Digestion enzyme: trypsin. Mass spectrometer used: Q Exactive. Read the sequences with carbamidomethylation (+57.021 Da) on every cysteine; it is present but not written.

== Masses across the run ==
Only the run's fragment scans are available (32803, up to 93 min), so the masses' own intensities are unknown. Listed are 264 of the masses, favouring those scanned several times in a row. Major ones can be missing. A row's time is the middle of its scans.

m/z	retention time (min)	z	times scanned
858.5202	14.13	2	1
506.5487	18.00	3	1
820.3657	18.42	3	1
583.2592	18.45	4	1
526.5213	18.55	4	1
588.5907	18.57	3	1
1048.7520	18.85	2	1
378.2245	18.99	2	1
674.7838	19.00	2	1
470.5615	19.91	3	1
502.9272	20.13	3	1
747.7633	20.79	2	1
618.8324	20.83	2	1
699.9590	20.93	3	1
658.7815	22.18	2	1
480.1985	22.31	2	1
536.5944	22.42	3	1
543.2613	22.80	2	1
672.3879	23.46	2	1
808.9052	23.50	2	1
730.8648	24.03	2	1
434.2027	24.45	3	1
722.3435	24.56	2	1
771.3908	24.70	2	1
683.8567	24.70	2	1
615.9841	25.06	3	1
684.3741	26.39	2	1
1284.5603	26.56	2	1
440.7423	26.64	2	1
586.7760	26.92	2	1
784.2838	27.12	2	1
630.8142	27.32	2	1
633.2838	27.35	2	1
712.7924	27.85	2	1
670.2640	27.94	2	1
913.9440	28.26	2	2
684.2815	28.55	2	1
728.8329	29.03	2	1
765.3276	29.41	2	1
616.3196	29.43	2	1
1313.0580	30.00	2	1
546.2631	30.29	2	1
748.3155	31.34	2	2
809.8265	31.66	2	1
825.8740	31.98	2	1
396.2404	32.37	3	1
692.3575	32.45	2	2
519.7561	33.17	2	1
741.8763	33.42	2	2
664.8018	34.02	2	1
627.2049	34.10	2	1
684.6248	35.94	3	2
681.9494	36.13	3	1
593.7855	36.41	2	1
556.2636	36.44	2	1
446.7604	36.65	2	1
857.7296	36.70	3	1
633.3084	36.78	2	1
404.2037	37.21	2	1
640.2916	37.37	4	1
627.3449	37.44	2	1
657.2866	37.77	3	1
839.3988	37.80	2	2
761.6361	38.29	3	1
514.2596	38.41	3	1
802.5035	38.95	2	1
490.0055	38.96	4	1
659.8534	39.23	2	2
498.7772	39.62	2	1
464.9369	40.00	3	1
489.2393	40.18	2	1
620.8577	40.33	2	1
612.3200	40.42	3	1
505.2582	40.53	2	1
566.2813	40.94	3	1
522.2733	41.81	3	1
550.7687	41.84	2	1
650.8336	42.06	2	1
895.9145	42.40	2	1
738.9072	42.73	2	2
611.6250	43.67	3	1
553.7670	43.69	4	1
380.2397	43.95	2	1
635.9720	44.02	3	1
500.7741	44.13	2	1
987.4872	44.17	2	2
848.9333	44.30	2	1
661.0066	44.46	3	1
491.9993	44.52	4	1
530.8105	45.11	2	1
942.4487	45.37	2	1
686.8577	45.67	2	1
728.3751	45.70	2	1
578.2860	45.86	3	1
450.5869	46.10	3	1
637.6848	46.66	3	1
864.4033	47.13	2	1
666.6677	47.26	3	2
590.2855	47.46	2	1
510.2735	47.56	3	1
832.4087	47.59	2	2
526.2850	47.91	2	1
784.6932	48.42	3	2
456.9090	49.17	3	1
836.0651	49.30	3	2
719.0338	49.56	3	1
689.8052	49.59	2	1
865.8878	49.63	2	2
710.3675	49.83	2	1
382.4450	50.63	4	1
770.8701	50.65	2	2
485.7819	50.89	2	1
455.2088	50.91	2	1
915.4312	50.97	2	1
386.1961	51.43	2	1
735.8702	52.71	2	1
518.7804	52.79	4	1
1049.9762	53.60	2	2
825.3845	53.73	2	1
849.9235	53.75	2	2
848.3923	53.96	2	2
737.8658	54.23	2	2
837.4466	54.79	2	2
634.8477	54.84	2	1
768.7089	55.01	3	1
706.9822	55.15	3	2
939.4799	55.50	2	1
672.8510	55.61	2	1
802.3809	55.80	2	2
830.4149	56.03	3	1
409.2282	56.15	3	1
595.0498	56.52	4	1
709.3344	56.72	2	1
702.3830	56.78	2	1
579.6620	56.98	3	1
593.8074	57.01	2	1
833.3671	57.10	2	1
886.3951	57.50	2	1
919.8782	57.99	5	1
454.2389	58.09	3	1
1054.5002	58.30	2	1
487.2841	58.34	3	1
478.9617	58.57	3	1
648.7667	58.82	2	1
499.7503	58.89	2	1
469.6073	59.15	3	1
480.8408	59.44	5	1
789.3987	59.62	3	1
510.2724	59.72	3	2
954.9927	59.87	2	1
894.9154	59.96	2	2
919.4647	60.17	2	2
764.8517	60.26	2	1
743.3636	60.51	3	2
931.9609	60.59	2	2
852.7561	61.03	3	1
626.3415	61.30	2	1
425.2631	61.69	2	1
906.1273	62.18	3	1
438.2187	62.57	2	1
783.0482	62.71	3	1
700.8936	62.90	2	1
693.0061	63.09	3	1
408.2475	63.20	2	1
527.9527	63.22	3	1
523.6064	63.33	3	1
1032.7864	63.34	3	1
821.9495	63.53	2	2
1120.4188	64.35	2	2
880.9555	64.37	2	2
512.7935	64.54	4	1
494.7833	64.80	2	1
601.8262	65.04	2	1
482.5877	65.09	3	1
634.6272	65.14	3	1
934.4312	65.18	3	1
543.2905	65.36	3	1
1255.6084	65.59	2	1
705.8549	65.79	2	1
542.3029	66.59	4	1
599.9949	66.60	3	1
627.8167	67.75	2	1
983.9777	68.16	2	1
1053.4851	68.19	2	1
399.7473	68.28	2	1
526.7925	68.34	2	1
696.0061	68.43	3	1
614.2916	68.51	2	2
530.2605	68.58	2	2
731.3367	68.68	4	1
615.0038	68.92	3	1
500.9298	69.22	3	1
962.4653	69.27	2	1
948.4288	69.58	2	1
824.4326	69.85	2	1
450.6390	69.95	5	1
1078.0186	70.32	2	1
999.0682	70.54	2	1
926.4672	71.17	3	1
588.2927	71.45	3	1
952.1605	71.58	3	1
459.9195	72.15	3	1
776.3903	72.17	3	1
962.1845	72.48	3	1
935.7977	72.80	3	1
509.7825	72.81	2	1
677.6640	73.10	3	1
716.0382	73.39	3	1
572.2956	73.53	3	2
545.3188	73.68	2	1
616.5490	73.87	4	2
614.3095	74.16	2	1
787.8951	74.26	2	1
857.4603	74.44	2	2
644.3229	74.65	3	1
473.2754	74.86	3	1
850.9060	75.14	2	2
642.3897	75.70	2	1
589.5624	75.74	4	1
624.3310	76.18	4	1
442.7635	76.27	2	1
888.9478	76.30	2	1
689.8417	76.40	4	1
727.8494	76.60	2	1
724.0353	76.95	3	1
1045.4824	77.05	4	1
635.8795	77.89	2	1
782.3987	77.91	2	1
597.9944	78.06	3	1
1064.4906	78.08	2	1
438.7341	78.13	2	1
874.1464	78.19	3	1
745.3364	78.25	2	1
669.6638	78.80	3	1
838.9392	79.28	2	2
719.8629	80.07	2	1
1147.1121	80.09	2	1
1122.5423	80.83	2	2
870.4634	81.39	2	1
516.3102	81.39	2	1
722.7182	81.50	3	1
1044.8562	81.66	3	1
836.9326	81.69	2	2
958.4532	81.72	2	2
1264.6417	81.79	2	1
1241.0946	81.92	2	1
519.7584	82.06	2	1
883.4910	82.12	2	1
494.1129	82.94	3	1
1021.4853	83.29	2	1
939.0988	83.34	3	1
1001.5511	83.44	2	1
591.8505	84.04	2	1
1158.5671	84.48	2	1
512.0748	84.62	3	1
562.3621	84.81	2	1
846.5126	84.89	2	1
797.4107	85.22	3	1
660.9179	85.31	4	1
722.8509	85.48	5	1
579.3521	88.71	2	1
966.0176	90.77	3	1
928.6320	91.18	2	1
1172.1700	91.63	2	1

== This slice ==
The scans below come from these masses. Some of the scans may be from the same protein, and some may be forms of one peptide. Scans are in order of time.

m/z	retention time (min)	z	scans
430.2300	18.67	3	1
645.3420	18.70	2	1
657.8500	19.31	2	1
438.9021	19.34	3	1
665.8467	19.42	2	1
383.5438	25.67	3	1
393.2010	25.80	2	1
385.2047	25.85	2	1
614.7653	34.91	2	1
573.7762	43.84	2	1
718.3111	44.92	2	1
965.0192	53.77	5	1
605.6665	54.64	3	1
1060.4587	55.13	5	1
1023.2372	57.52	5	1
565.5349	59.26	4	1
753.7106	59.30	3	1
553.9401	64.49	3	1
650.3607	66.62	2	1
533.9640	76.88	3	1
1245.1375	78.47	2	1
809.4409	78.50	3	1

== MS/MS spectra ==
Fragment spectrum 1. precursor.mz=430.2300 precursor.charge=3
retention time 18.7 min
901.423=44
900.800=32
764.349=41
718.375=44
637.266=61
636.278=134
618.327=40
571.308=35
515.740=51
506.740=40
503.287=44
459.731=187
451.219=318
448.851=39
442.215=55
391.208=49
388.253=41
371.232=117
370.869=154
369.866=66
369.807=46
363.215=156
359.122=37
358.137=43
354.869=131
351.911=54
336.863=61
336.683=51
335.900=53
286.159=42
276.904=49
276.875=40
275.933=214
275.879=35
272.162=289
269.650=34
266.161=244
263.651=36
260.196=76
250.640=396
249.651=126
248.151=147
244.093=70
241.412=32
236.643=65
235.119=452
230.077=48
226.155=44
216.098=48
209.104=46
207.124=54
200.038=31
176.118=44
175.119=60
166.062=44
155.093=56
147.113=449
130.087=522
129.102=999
Interpretation: HKPHATNDQLK - 99%
Peak labels: 147.113 (y1), 260.196 (y2), 388.253 (y3), 503.287 (y4), 718.375 (y6), 266.161 (b2), 363.215 (b3), 250.640 (b4 2+), 571.308 (b5), 286.159 (b5 2+), 336.683 (b6 2+), 901.423 (b8), 451.219 (b8 2+), 129.102 (y1-H2O), 130.087 (y1-NH3), 371.232 (y3-NH3), 248.151 (b2-H2O), 442.215 (b8-H2O 2+), 207.124 (PH-CO internal), 209.104 (HA internal), 216.098 (TN internal), 226.155 (KP internal), 230.077 (ND internal), 235.119 (PH internal), 244.093 (DQ internal), 358.137 (NDQ internal), 636.278 (PHATND internal)

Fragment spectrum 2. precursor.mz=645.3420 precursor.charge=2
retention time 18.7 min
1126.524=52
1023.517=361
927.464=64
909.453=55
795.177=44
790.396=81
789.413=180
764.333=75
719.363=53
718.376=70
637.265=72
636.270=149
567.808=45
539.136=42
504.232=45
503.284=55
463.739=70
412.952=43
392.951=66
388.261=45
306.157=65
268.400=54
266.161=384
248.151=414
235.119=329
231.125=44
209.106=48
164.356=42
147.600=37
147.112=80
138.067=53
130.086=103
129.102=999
Interpretation: HKPHATNDQLK via the M+1 peak - 99%
Peak labels: 147.112 (y1), 388.261 (y3), 503.284 (y4), 718.376 (y6), 789.413 (y7), 463.739 (y8 2+), 1023.517 (y9), 266.161 (b2), 129.102 (y1-H2O), 130.086 (y1-NH3), 909.453 (y8-NH3), 567.808 (y10-NH3 2+), 248.151 (b2-H2O), 209.106 (HA internal), 235.119 (PH internal), 306.157 (PHA internal)

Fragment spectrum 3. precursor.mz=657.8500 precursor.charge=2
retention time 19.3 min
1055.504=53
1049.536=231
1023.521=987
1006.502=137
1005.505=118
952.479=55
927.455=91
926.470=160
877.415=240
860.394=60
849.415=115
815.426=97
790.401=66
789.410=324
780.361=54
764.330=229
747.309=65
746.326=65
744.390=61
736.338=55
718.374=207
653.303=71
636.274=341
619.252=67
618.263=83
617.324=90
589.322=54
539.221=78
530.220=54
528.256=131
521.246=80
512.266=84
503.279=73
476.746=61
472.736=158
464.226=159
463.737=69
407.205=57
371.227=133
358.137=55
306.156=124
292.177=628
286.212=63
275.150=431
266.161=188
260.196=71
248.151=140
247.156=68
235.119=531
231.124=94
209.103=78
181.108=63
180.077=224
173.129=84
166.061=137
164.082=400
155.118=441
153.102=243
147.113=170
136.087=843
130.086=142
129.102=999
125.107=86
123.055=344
Compared with scan 1, the neutral mass is about 26.02 Da heavier. The peaks in common include scan 1's y1, y2, y4 and y6. Shifted by that mass, divided by the ion's charge: scan 1's b2 to 292.177, b8 2+ to 464.226.
Interpretation: (+26)-HKPHATNDQLK - 90%
Peak labels: 147.113 (y1), 260.196 (y2), 503.279 (y4), 617.324 (y5), 718.374 (y6), 789.410 (y7), 926.470 (y8), 463.737 (y8 2+), 1023.521 (y9), 512.266 (y9 2+), 164.082 (b1), 292.177 (b2), 464.226 (b8 2+), 1055.504 (b9), 528.256 (b9 2+), 129.102 (y1-H2O), 130.086 (y1-NH3), 371.227 (y3-NH3), 1005.505 (y9-H2O), 1006.502 (y9-NH3), 275.150 (b2-NH3), 136.087 (a1), 181.108 (HA-CO internal), 209.103 (HA internal), 235.119 (PH internal), 306.156 (PHA internal), 358.137 (NDQ internal), 407.205 (PHAT internal), 521.246 (PHATN internal), 636.274 (PHATND internal)

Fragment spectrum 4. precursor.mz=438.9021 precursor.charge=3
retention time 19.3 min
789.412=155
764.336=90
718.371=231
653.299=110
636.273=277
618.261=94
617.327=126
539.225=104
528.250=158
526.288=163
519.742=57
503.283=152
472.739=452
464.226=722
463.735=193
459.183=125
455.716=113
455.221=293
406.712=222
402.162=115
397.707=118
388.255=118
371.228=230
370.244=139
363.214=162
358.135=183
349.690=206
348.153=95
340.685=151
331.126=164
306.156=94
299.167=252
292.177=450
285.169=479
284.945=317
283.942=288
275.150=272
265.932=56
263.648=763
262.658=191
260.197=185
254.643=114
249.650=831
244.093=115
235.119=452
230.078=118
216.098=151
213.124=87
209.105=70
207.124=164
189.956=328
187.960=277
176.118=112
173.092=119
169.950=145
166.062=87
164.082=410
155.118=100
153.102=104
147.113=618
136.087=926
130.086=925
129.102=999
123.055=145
The same neutral mass as scan 3, in a different charge state and at about the same time. Recurring here: that scan's b9 2+, y1, y2, y4, y5, y6, y7 and y8 2+.
Interpretation: (+26)-HKPHATNDQLK - 80%; else other - 20%
Peak labels: 147.113 (y1), 260.197 (y2), 388.255 (y3), 503.283 (y4), 617.327 (y5), 718.371 (y6), 789.412 (y7), 463.735 (y8 2+), 164.082 (b1), 292.177 (b2), 526.288 (b4), 263.648 (b4 2+), 299.167 (b5 2+), 349.690 (b6 2+), 406.712 (b7 2+), 464.226 (b8 2+), 528.250 (b9 2+), 129.102 (y1-H2O), 130.086 (y1-NH3), 370.244 (y3-H2O), 371.228 (y3-NH3), 275.150 (b2-NH3), 254.643 (b4-H2O 2+), 340.685 (b6-H2O 2+), 397.707 (b7-H2O 2+), 455.221 (b8-H2O 2+), 455.716 (b8-NH3 2+), 519.742 (b9-NH3 2+), 136.087 (a1), 173.092 (AT internal), 207.124 (PH-CO internal), 209.105 (HA internal), 216.098 (TN internal), 230.078 (ND internal), 235.119 (PH internal), 244.093 (DQ internal), 306.156 (PHA internal), 331.126 (TND internal), 358.135 (NDQ internal), 363.214 (KPH internal), 402.162 (ATND internal), 459.183 (TNDQ internal), 636.273 (PHATND internal)

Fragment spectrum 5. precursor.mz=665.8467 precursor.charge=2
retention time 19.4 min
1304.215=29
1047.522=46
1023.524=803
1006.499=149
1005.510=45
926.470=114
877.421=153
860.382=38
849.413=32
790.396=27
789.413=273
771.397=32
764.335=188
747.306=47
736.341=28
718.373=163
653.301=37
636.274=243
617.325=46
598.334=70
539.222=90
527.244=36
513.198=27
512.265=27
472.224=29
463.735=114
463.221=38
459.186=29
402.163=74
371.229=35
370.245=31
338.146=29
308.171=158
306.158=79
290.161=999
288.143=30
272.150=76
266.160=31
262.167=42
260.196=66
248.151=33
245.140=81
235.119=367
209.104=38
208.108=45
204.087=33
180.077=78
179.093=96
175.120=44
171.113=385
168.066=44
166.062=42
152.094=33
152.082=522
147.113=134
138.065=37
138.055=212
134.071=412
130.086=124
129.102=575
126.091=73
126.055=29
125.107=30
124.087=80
Against scan 1, the neutral mass is about 42.01 Da heavier. The peaks in common include that scan's y1, y2 and y6. Shifted by that mass, divided by the ion's charge: that scan's b2 to 308.171, b8 2+ to 472.224.
Interpretation: (ac)-HKPHATNDQLK - 85%; else other - 15%
Peak labels: 147.113 (y1), 260.196 (y2), 617.325 (y5), 718.373 (y6), 789.413 (y7), 926.470 (y8), 463.735 (y8 2+), 1023.524 (y9), 512.265 (y9 2+), 180.077 (b1), 308.171 (b2), 472.224 (b8 2+), 129.102 (y1-H2O), 130.086 (y1-NH3), 370.245 (y3-H2O), 371.229 (y3-NH3), 771.397 (y7-H2O), 1005.510 (y9-H2O), 1006.499 (y9-NH3), 290.161 (b2-H2O), 463.221 (b8-H2O 2+), 527.244 (b9-H2O 2+), 152.082 (a1), 209.104 (HA internal), 235.119 (PH internal), 306.158 (PHA internal), 402.163 (ATND internal), 459.186 (TNDQ internal), 636.274 (PHATND internal)

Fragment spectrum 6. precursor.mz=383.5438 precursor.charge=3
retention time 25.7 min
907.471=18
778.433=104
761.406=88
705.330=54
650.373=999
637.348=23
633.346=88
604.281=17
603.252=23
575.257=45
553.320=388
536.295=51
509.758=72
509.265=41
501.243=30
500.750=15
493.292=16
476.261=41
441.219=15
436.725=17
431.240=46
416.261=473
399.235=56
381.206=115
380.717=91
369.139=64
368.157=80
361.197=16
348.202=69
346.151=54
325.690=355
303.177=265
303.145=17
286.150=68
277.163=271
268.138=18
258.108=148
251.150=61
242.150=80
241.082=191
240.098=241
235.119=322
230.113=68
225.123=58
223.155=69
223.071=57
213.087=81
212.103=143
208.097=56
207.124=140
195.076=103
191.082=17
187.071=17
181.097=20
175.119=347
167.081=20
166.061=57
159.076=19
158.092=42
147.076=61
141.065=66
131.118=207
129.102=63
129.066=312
Interpretation: LQEQPHIQR - 99%
Peak labels: 175.119 (y1), 303.177 (y2), 416.261 (y3), 553.320 (y4), 277.163 (y4 2+), 650.373 (y5), 325.690 (y5 2+), 778.433 (y6), 907.471 (y7), 242.150 (b2), 158.092 (y1-NH3), 286.150 (y2-NH3), 399.235 (y3-NH3), 536.295 (y4-NH3), 633.346 (y5-NH3), 761.406 (y6-NH3), 381.206 (y6-NH3 2+), 509.265 (y8-H2O 2+), 509.758 (y8-NH3 2+), 225.123 (b2-NH3), 207.124 (PH-CO internal), 223.155 (HI-CO internal), 230.113 (QE-CO internal), 235.119 (PH internal), 240.098 (QE-H2O internal), 251.150 (HI internal), 258.108 (QE internal), 348.202 (PHI internal), 476.261 (QPHI internal)

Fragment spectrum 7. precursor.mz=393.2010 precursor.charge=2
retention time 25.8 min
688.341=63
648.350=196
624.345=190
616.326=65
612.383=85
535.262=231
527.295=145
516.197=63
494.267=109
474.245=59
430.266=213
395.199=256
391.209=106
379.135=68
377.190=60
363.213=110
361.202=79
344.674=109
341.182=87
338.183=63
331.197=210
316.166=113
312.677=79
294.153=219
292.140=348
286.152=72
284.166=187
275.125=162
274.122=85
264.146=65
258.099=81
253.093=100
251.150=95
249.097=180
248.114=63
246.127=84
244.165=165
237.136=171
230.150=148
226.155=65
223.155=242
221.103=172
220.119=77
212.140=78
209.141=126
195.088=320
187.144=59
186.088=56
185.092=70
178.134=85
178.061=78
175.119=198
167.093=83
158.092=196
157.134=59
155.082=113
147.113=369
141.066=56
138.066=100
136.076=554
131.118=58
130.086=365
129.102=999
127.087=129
Interpretation: PGHVTM(ox)K - 99%
Peak labels: 147.113 (y1), 294.153 (y2), 395.199 (y3), 494.267 (y4), 316.166 (y5 2+), 688.341 (y6), 344.674 (y6 2+), 155.082 (b2), 292.140 (b3), 391.209 (b4), 129.102 (y1-H2O), 130.086 (y1-NH3), 230.150 (y2-CH4SO), 331.197 (y3-CH4SO), 377.190 (y3-H2O), 430.266 (y4-CH4SO), 284.166 (y5-CH4SO 2+), 624.345 (y6-CH4SO), 312.677 (y6-CH4SO 2+), 474.245 (b5-H2O), 127.087 (a2), 264.146 (a3), 363.213 (a4), 361.202 (precursor-CH4SO 2+), 338.183 (HVT internal)

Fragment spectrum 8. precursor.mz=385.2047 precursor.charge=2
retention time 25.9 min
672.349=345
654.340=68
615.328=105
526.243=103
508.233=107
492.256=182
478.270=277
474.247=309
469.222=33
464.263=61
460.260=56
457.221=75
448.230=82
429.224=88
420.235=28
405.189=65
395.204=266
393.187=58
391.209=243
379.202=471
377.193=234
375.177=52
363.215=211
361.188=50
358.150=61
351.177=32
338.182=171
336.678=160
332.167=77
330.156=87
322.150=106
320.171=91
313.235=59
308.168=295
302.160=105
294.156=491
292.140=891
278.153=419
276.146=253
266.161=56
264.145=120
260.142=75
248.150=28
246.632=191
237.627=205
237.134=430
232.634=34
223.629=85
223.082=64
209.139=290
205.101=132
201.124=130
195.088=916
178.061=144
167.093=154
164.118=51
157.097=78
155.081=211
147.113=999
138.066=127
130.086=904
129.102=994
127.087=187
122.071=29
Against scan 7, the neutral mass is about 15.99 Da lighter. Shared peaks include scan 7's b2, b3, b4 and y1. Shifted by that mass, divided by the ion's charge: scan 7's y2 to 278.153, y3 to 379.202, y4 to 478.270, y5 2+ to 308.168, y6 to 672.349.
Interpretation: PGHVTMK - 99%
Peak labels: 147.113 (y1), 278.153 (y2), 379.202 (y3), 478.270 (y4), 615.328 (y5), 308.168 (y5 2+), 672.349 (y6), 336.678 (y6 2+), 155.081 (b2), 292.140 (b3), 391.209 (b4), 492.256 (b5), 246.632 (b5 2+), 129.102 (y1-H2O), 130.086 (y1-NH3), 260.142 (y2-H2O), 361.188 (y3-H2O), 460.260 (y4-H2O), 654.340 (y6-H2O), 474.247 (b5-H2O), 237.627 (b5-H2O 2+), 127.087 (a2), 264.145 (a3), 363.215 (a4), 464.263 (a5), 167.093 (GH-CO internal), 195.088 (GH internal), 201.124 (VT internal), 209.139 (HV-CO internal), 237.134 (HV internal), 294.156 (GHV internal), 320.171 (HVT-H2O internal), 332.167 (VTM internal), 338.182 (HVT internal), 395.204 (GHVT internal), 469.222 (HVTM internal)

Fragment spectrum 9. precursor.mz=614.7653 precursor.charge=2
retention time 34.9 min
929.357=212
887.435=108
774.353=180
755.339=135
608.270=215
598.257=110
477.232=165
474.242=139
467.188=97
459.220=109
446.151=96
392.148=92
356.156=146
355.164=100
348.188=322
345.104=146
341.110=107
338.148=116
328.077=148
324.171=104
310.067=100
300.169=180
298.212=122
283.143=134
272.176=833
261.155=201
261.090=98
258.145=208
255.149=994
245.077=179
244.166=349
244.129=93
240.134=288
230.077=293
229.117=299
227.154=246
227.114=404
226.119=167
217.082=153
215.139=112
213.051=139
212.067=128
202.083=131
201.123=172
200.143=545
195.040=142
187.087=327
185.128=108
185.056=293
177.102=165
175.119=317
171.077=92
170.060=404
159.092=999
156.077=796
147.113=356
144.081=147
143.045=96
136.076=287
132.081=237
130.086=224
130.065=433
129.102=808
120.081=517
Interpretation: WLSEDNQEAH - 99%
Peak labels: 156.077 (y1), 227.114 (y2), 356.156 (y3), 598.257 (y5), 929.357 (y8), 300.169 (b2), 338.148 (y3-H2O), 467.188 (y4-NH3), 272.176 (a2), 446.151 (SEDN internal), 159.092 (Imm-W)

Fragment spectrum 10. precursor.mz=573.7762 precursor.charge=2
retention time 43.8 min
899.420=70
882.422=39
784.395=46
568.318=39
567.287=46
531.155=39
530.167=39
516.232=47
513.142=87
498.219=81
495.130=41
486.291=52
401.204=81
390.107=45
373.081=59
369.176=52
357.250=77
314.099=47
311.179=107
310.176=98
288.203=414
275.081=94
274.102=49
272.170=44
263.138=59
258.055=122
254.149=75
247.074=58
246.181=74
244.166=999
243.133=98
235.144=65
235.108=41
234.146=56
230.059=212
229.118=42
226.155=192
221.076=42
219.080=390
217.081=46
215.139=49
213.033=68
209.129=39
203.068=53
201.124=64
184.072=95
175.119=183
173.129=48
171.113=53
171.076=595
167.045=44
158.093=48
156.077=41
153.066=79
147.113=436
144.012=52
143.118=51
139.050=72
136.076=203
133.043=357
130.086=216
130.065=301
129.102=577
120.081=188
Interpretation: CNDGTIEIPK - 99%
Peak labels: 147.113 (y1), 244.166 (y2), 357.250 (y3), 486.291 (y4), 275.081 (b2), 390.107 (b3), 129.102 (y1-H2O), 130.086 (y1-NH3), 226.155 (y2-H2O), 258.055 (b2-NH3), 373.081 (b3-NH3), 530.167 (b5-H2O), 531.155 (b5-NH3), 133.043 (a1), 274.102 (DGT internal), 401.204 (GTIE internal)

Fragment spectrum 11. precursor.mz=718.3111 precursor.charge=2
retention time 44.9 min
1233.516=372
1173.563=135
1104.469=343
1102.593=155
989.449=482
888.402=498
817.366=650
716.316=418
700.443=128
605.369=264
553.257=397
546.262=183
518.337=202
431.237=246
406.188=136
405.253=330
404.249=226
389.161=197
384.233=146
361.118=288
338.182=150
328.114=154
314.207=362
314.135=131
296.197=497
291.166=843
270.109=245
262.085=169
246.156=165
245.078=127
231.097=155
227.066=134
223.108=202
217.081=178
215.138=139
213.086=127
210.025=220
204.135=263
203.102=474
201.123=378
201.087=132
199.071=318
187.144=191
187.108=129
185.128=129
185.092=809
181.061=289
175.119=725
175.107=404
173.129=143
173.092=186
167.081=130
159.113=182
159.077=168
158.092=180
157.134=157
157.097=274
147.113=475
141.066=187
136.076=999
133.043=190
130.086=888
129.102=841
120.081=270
Interpretation: TTEDTATYFCAR - 99%
Peak labels: 175.119 (y1), 246.156 (y2), 406.188 (y3), 553.257 (y4), 716.316 (y5), 817.366 (y6), 888.402 (y7), 989.449 (y8), 1104.469 (y9), 1233.516 (y10), 203.102 (b2), 158.092 (y1-NH3), 389.161 (y3-NH3), 185.092 (b2-H2O), 314.135 (b3-H2O), 175.107 (a2), 120.081 (Imm-F), 133.043 (Imm-C(cam)), 136.076 (Imm-Y)

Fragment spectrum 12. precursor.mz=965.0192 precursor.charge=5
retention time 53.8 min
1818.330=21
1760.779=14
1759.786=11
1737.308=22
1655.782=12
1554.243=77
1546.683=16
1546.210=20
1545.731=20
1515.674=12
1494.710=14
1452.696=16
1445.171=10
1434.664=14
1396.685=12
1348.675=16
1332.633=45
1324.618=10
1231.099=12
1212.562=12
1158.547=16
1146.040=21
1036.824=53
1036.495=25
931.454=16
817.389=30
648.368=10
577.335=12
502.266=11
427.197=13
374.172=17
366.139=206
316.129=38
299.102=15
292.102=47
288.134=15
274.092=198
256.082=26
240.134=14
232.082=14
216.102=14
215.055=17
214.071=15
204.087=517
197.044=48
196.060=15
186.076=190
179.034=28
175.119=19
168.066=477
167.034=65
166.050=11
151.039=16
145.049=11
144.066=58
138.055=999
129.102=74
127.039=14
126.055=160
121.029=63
Interpretation: WEKPFEPENTKEEDFHVNATTTVR carrying about 1915 Da of N-glycan of unsettled composition, taking the precursor as the M+2 isotope peak - 90%
Peak labels: 175.119 (y1), 577.335 (y5), 648.368 (y6), 931.454 (y16 2+), 1231.099 (y21 2+), 316.129 (b2), 817.389 (b6), 1759.786 (b14), 427.197 (b3-NH3), 288.134 (a2), 138.055 (oxonium HexNAc fragment), 144.066 (oxonium HexNAc fragment), 168.066 (oxonium HexNAc-2H2O), 186.076 (oxonium HexNAc-H2O), 204.087 (oxonium HexNAc), 366.139 (oxonium HexHexNAc), 1036.495 (Y1 3+), 1452.696 (Y0 2+), 1554.243 (Y1 2+), 1655.782 (Y2 2+), 374.172 (PFE internal), 502.266 (EKPF internal), 1036.824 (Y1 3+ isotope), 1760.779 (b14 isotope)

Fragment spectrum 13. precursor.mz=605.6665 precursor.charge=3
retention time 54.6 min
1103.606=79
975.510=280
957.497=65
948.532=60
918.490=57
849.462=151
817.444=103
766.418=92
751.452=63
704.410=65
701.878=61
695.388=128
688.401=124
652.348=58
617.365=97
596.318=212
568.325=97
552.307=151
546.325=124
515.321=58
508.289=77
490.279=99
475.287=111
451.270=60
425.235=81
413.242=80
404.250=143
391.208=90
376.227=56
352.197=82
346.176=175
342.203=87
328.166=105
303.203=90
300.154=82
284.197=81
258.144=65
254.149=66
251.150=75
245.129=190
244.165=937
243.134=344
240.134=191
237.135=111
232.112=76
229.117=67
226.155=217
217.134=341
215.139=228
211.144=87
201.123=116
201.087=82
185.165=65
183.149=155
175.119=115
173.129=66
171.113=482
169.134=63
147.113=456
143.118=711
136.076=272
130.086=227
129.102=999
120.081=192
Interpretation: AVLEVAEKGTEAAAATGVK - 99%
Peak labels: 147.113 (y1), 303.203 (y3), 404.250 (y4), 475.287 (y5), 546.325 (y6), 617.365 (y7), 688.401 (y8), 817.444 (y9), 918.490 (y10), 975.510 (y11), 1103.606 (y12), 552.307 (y12 2+), 652.348 (y14 2+), 701.878 (y15 2+), 171.113 (b2), 284.197 (b3), 413.242 (b4), 129.102 (y1-H2O), 130.086 (y1-NH3), 957.497 (y11-H2O), 143.118 (a2), 240.134 (TGV-H2O internal), 258.144 (TGV internal), 300.154 (EVA internal), 342.203 (VLE internal)

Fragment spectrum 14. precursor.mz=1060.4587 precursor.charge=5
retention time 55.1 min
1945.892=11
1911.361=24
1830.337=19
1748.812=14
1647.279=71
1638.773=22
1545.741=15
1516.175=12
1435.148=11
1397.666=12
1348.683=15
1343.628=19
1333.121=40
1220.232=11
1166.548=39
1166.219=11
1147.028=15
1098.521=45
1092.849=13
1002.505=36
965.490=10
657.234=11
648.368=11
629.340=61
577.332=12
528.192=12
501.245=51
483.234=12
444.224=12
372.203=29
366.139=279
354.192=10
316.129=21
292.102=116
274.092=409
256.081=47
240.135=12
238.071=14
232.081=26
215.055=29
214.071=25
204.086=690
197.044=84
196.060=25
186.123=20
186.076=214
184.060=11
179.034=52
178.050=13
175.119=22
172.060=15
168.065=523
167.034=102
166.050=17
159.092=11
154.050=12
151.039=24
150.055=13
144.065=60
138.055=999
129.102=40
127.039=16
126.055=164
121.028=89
Interpretation: unknown

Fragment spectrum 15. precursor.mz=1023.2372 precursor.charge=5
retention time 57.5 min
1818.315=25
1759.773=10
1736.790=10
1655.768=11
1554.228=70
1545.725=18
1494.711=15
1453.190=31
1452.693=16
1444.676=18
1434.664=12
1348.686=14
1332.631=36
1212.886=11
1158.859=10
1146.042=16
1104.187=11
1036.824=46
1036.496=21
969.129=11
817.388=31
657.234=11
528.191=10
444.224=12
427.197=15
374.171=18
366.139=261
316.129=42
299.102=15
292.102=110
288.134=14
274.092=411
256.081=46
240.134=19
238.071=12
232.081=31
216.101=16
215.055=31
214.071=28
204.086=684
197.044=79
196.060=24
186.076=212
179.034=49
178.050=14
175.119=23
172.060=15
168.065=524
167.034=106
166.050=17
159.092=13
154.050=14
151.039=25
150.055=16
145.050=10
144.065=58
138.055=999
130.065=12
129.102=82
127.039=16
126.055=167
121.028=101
Interpretation: WEKPFEPENTKEEDFHVNATTTVR plus an N-glycan near 2206 Da; its composition is open, taking the precursor as the M+2 isotope peak - 90%
Peak labels: 175.119 (y1), 316.129 (b2), 444.224 (b3), 817.388 (b6), 1759.773 (b14), 427.197 (b3-NH3), 288.134 (a2), 138.055 (oxonium HexNAc fragment), 144.065 (oxonium HexNAc fragment), 168.065 (oxonium HexNAc-2H2O), 186.076 (oxonium HexNAc-H2O), 204.086 (oxonium HexNAc), 274.092 (oxonium NeuAc-H2O), 292.102 (oxonium NeuAc), 366.139 (oxonium HexHexNAc), 528.191 (oxonium Hex2HexNAc), 657.234 (oxonium HexHexNAcNeuAc), 1036.496 (Y1 3+), 1104.187 (Y2 3+), 1452.693 (Y0 2+), 1554.228 (Y1 2+), 1655.768 (Y2 2+), 1736.790 (Y3 2+), 374.171 (PFE internal), 159.092 (Imm-W), 1036.824 (Y1 3+ isotope), 1453.190 (Y0 2+ isotope)

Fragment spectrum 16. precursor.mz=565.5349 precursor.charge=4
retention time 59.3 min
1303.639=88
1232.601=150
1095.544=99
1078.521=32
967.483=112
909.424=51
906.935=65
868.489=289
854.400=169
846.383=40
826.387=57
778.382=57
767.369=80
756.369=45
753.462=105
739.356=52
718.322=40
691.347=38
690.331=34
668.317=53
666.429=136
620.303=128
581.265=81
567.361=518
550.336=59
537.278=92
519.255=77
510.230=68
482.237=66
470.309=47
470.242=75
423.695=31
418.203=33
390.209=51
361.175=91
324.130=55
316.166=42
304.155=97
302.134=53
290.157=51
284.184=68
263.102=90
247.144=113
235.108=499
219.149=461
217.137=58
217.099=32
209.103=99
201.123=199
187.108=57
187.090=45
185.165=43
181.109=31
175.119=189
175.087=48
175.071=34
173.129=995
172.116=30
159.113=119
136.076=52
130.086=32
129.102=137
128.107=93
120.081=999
Interpretation: TVFVSVDAHAHQLSFTTNER - 99%
Peak labels: 175.119 (y1), 418.203 (y3), 519.255 (y4), 620.303 (y5), 767.369 (y6), 854.400 (y7), 967.483 (y8), 1095.544 (y9), 1232.601 (y10), 1303.639 (y11), 756.369 (y13 2+), 906.935 (y16 2+), 201.123 (b2), 1078.521 (y9-NH3), 173.129 (a2), 159.113 (VS-CO internal), 181.109 (AH-CO internal), 187.108 (VS internal), 209.103 (AH internal), 217.099 (SF-H2O internal), 219.149 (VF-CO internal), 235.108 (SF internal), 247.144 (VF internal), 302.134 (SVD internal), 324.130 (DAH internal), 120.081 (Imm-F)

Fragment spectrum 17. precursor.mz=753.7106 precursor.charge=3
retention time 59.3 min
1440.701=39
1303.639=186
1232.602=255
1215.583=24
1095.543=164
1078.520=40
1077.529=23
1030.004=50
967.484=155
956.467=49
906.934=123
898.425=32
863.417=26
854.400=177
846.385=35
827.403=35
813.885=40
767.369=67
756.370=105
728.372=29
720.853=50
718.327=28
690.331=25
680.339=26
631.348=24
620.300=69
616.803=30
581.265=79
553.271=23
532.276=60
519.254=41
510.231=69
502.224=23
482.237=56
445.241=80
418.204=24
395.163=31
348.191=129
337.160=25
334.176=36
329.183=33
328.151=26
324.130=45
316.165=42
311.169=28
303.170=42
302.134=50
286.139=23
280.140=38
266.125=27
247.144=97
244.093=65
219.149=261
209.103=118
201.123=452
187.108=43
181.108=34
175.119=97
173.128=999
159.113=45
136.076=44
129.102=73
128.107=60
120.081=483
The same neutral mass as scan 16, at another charge and at about the same time. Shared peaks include scan 16's y6, y7, y8, y9, y10, y11, y13 2+ and y16 2+.
Interpretation: TVFVSVDAHAHQLSFTTNER - 99%
Peak labels: 175.119 (y1), 418.204 (y3), 519.254 (y4), 620.300 (y5), 767.369 (y6), 854.400 (y7), 967.484 (y8), 1095.543 (y9), 1232.602 (y10), 616.803 (y10 2+), 1303.639 (y11), 1440.701 (y12), 720.853 (y12 2+), 756.370 (y13 2+), 813.885 (y14 2+), 863.417 (y15 2+), 906.934 (y16 2+), 1030.004 (y18 2+), 201.123 (b2), 348.191 (b3), 502.224 (y4-NH3), 1077.529 (y9-H2O), 1078.520 (y9-NH3), 1215.583 (y10-NH3), 898.425 (y16-NH3 2+), 173.128 (a2), 159.113 (VS-CO internal), 181.108 (AH-CO internal), 187.108 (VS internal), 209.103 (AH internal), 219.149 (VF-CO internal), 244.093 (NE internal), 247.144 (VF internal), 266.125 (HQ internal), 280.140 (AHA internal), 286.139 (VDA internal), 302.134 (SVD internal), 311.169 (QLS-H2O internal), 316.165 (FVS-H2O internal), 324.130 (DAH internal), 329.183 (QLS internal), 334.176 (FVS internal), 337.160 (AHQ internal), 120.081 (Imm-F)

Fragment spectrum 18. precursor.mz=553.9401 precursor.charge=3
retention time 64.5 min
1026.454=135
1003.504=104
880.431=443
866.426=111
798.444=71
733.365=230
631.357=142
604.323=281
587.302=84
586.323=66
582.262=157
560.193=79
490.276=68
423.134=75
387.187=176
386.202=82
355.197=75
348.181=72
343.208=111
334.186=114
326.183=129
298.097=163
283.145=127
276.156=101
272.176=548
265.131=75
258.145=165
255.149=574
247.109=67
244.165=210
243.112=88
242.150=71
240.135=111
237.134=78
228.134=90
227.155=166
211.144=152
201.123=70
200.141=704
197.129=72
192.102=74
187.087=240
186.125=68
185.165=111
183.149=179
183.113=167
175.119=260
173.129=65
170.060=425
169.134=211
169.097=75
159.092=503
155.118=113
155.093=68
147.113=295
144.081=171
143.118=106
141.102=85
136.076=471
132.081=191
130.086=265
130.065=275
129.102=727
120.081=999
Interpretation: WLPVHCFDSLQEK via the M+1 peak - 90%
Peak labels: 147.113 (y1), 276.156 (y2), 866.426 (y7), 1026.454 (y8), 582.262 (y9 2+), 129.102 (y1-H2O), 130.086 (y1-NH3), 258.145 (y2-H2O), 386.202 (y3-H2O), 387.187 (y3-NH3), 586.323 (y5-H2O), 587.302 (y5-NH3), 272.176 (a2), 334.186 (PVH internal), 423.134 (CFD internal), 560.193 (HCFD internal), 120.081 (Imm-F), 159.092 (Imm-W)

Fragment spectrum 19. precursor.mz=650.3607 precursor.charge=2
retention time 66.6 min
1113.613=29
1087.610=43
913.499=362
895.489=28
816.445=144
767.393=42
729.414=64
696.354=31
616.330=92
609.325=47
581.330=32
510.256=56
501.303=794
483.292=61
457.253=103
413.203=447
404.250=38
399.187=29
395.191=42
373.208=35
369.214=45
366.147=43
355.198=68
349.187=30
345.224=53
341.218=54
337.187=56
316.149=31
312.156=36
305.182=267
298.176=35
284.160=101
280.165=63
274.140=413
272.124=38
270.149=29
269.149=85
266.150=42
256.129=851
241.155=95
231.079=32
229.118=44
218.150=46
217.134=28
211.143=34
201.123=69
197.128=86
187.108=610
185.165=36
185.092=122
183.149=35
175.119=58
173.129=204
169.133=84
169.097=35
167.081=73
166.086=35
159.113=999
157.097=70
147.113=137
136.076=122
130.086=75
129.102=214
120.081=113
Interpretation: SVSLPSLDPVSAK - 99%
Peak labels: 147.113 (y1), 218.150 (y2), 305.182 (y3), 404.250 (y4), 501.303 (y5), 616.330 (y6), 729.414 (y7), 816.445 (y8), 913.499 (y9), 457.253 (y9 2+), 1113.613 (y11), 187.108 (b2), 274.140 (b3), 129.102 (y1-H2O), 130.086 (y1-NH3), 201.123 (y2-NH3), 483.292 (y5-H2O), 895.489 (y9-H2O), 169.097 (b2-H2O), 256.129 (b3-H2O), 369.214 (b4-H2O), 159.113 (a2), 157.097 (PS-CO internal), 167.081 (PS-H2O internal), 169.133 (PV-CO internal), 183.149 (LP-CO internal), 185.092 (PS internal), 197.128 (PV internal), 211.143 (LP internal), 229.118 (LD internal), 266.150 (PVS-H2O internal), 280.165 (SLP-H2O internal), 284.160 (PVS internal), 298.176 (SLP internal), 312.156 (DPV internal), 316.149 (SLD internal), 355.198 (PVSA internal), 399.187 (DPVS internal), 413.203 (PSLD internal), 510.256 (PSLDP internal), 609.325 (PSLDPV internal)

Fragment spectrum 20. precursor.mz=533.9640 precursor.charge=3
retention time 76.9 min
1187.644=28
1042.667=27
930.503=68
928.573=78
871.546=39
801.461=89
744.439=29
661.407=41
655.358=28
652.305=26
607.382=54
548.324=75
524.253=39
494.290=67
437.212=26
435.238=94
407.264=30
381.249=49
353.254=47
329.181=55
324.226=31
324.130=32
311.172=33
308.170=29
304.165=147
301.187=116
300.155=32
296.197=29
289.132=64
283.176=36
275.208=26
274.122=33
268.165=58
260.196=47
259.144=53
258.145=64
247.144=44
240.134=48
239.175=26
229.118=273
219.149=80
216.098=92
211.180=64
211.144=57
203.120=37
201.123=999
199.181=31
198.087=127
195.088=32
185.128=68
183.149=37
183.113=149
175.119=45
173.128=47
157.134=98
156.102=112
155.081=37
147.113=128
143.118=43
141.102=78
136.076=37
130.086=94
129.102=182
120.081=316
Interpretation: LDIAGSLEGHLSFLK - 99%
Peak labels: 147.113 (y1), 260.196 (y2), 407.264 (y3), 607.382 (y5), 744.439 (y6), 801.461 (y7), 930.503 (y8), 1187.644 (y11), 229.118 (b2), 129.102 (y1-H2O), 130.086 (y1-NH3), 201.123 (a2), 157.134 (IA-CO internal), 185.128 (IA internal), 195.088 (GH internal), 198.087 (AGS-H2O internal), 216.098 (AGS internal), 240.134 (GSL-H2O internal), 258.145 (GSL internal), 300.155 (DIA internal), 308.170 (GHL internal), 324.130 (EGH internal), 329.181 (IAGS internal), 437.212 (LEGH internal), 120.081 (Imm-F)

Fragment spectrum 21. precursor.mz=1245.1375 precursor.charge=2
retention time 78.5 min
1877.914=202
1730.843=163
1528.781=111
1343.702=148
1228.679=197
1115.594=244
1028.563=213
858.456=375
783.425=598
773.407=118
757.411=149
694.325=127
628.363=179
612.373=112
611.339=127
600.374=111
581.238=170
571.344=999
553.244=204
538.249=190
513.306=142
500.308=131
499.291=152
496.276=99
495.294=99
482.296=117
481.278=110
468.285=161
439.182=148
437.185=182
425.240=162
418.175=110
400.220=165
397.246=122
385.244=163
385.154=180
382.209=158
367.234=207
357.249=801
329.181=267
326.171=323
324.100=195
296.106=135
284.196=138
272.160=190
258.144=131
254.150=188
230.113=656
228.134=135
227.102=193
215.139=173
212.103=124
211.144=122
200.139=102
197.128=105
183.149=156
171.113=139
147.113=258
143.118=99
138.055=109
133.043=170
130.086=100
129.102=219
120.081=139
Interpretation: LGITQVFSDNADLSGITEQE(me)PLK - 90%
Peak labels: 147.113 (y1), 357.249 (y3), 500.308 (y4), 628.363 (y5), 757.411 (y6), 858.456 (y7), 1028.563 (y9), 1115.594 (y10), 1228.679 (y11), 1343.702 (y12), 1528.781 (y14), 1730.843 (y16), 1877.914 (y17), 171.113 (b2), 284.196 (b3), 385.244 (b4), 513.306 (b5), 612.373 (b6), 129.102 (y1-H2O), 130.086 (y1-NH3), 482.296 (y4-H2O), 611.339 (y5-NH3), 367.234 (b4-H2O), 495.294 (b5-H2O), 496.276 (b5-NH3), 143.118 (a2), 254.150 (GIT-H2O internal), 258.144 (LSG internal), 272.160 (GIT internal), 329.181 (TQV internal), 400.220 (GITQ internal), 120.081 (Imm-F)

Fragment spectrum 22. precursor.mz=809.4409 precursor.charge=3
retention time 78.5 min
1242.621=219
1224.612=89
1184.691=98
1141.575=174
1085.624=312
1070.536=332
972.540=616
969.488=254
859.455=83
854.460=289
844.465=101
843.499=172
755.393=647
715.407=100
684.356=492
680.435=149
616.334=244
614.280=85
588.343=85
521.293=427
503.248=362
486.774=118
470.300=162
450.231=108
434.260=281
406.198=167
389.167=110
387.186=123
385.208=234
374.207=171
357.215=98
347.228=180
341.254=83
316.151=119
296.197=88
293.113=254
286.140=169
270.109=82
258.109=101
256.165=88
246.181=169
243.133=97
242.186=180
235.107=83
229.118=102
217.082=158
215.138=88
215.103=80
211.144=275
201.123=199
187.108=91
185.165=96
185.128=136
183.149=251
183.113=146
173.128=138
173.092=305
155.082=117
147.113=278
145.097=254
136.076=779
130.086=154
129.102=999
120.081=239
Interpretation: IKVEPLYELVTATDVAYSSTVK - 99%
Peak labels: 147.113 (y1), 246.181 (y2), 347.228 (y3), 434.260 (y4), 521.293 (y5), 684.356 (y6), 755.393 (y7), 854.460 (y8), 969.488 (y9), 1070.536 (y10), 1141.575 (y11), 1242.621 (y12), 242.186 (b2), 341.254 (b3), 470.300 (b4), 680.435 (b6), 843.499 (b7), 972.540 (b8), 486.774 (b8 2+), 1085.624 (b9), 1184.691 (b10), 129.102 (y1-H2O), 130.086 (y1-NH3), 1224.612 (y12-H2O), 145.097 (TA-CO internal), 155.082 (TA-H2O internal), 173.092 (TA internal), 173.128 (VT-CO internal), 183.113 (VT-H2O internal), 183.149 (PL-CO internal), 187.108 (DV-CO internal), 201.123 (VT internal), 211.144 (PL internal), 215.103 (DV internal), 215.138 (EL-CO internal), 217.082 (TD internal), 229.118 (VE internal), 235.107 (AY internal), 243.133 (EL internal), 286.140 (DVA internal), 293.113 (YE internal), 316.151 (TDV internal), 357.215 (KVE internal), 374.207 (PLY internal), 387.186 (ATDV internal), 389.167 (TATD internal), 406.198 (LYE internal), 503.248 (EPLY internal), 616.334 (PLYEL internal), 715.407 (PLYELV internal), 136.076 (Imm-Y)

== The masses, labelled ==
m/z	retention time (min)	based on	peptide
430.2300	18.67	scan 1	HKPHATNDQLK
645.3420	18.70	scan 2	HKPHATNDQLK via the M+1 peak
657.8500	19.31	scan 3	(+26)-HKPHATNDQLK
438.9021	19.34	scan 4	(+26)-HKPHATNDQLK (uncertain)
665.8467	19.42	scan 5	(ac)-HKPHATNDQLK
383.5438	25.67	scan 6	LQEQPHIQR
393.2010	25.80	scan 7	PGHVTM(ox)K
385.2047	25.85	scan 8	PGHVTMK
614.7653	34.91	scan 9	WLSEDNQEAH
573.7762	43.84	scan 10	CNDGTIEIPK
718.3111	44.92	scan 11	TTEDTATYFCAR
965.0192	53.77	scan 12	WEKPFEPENTKEEDFHVNATTTVR carrying about 1915 Da of N-glycan of unsettled composition, taking the precursor as the M+2 isotope peak
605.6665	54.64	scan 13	AVLEVAEKGTEAAAATGVK
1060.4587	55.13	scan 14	not assigned
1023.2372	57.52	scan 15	WEKPFEPENTKEEDFHVNATTTVR carrying about 2206 Da of N-glycan of unsettled composition, taking the precursor as the M+2 isotope peak
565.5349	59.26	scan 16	TVFVSVDAHAHQLSFTTNER
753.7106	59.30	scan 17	TVFVSVDAHAHQLSFTTNER
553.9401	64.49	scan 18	WLPVHCFDSLQEK via the M+1 peak
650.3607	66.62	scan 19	SVSLPSLDPVSAK
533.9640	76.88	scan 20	LDIAGSLEGHLSFLK
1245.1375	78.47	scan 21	LGITQVFSDNADLSGITEQE(me)PLK
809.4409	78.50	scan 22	IKVEPLYELVTATDVAYSSTVK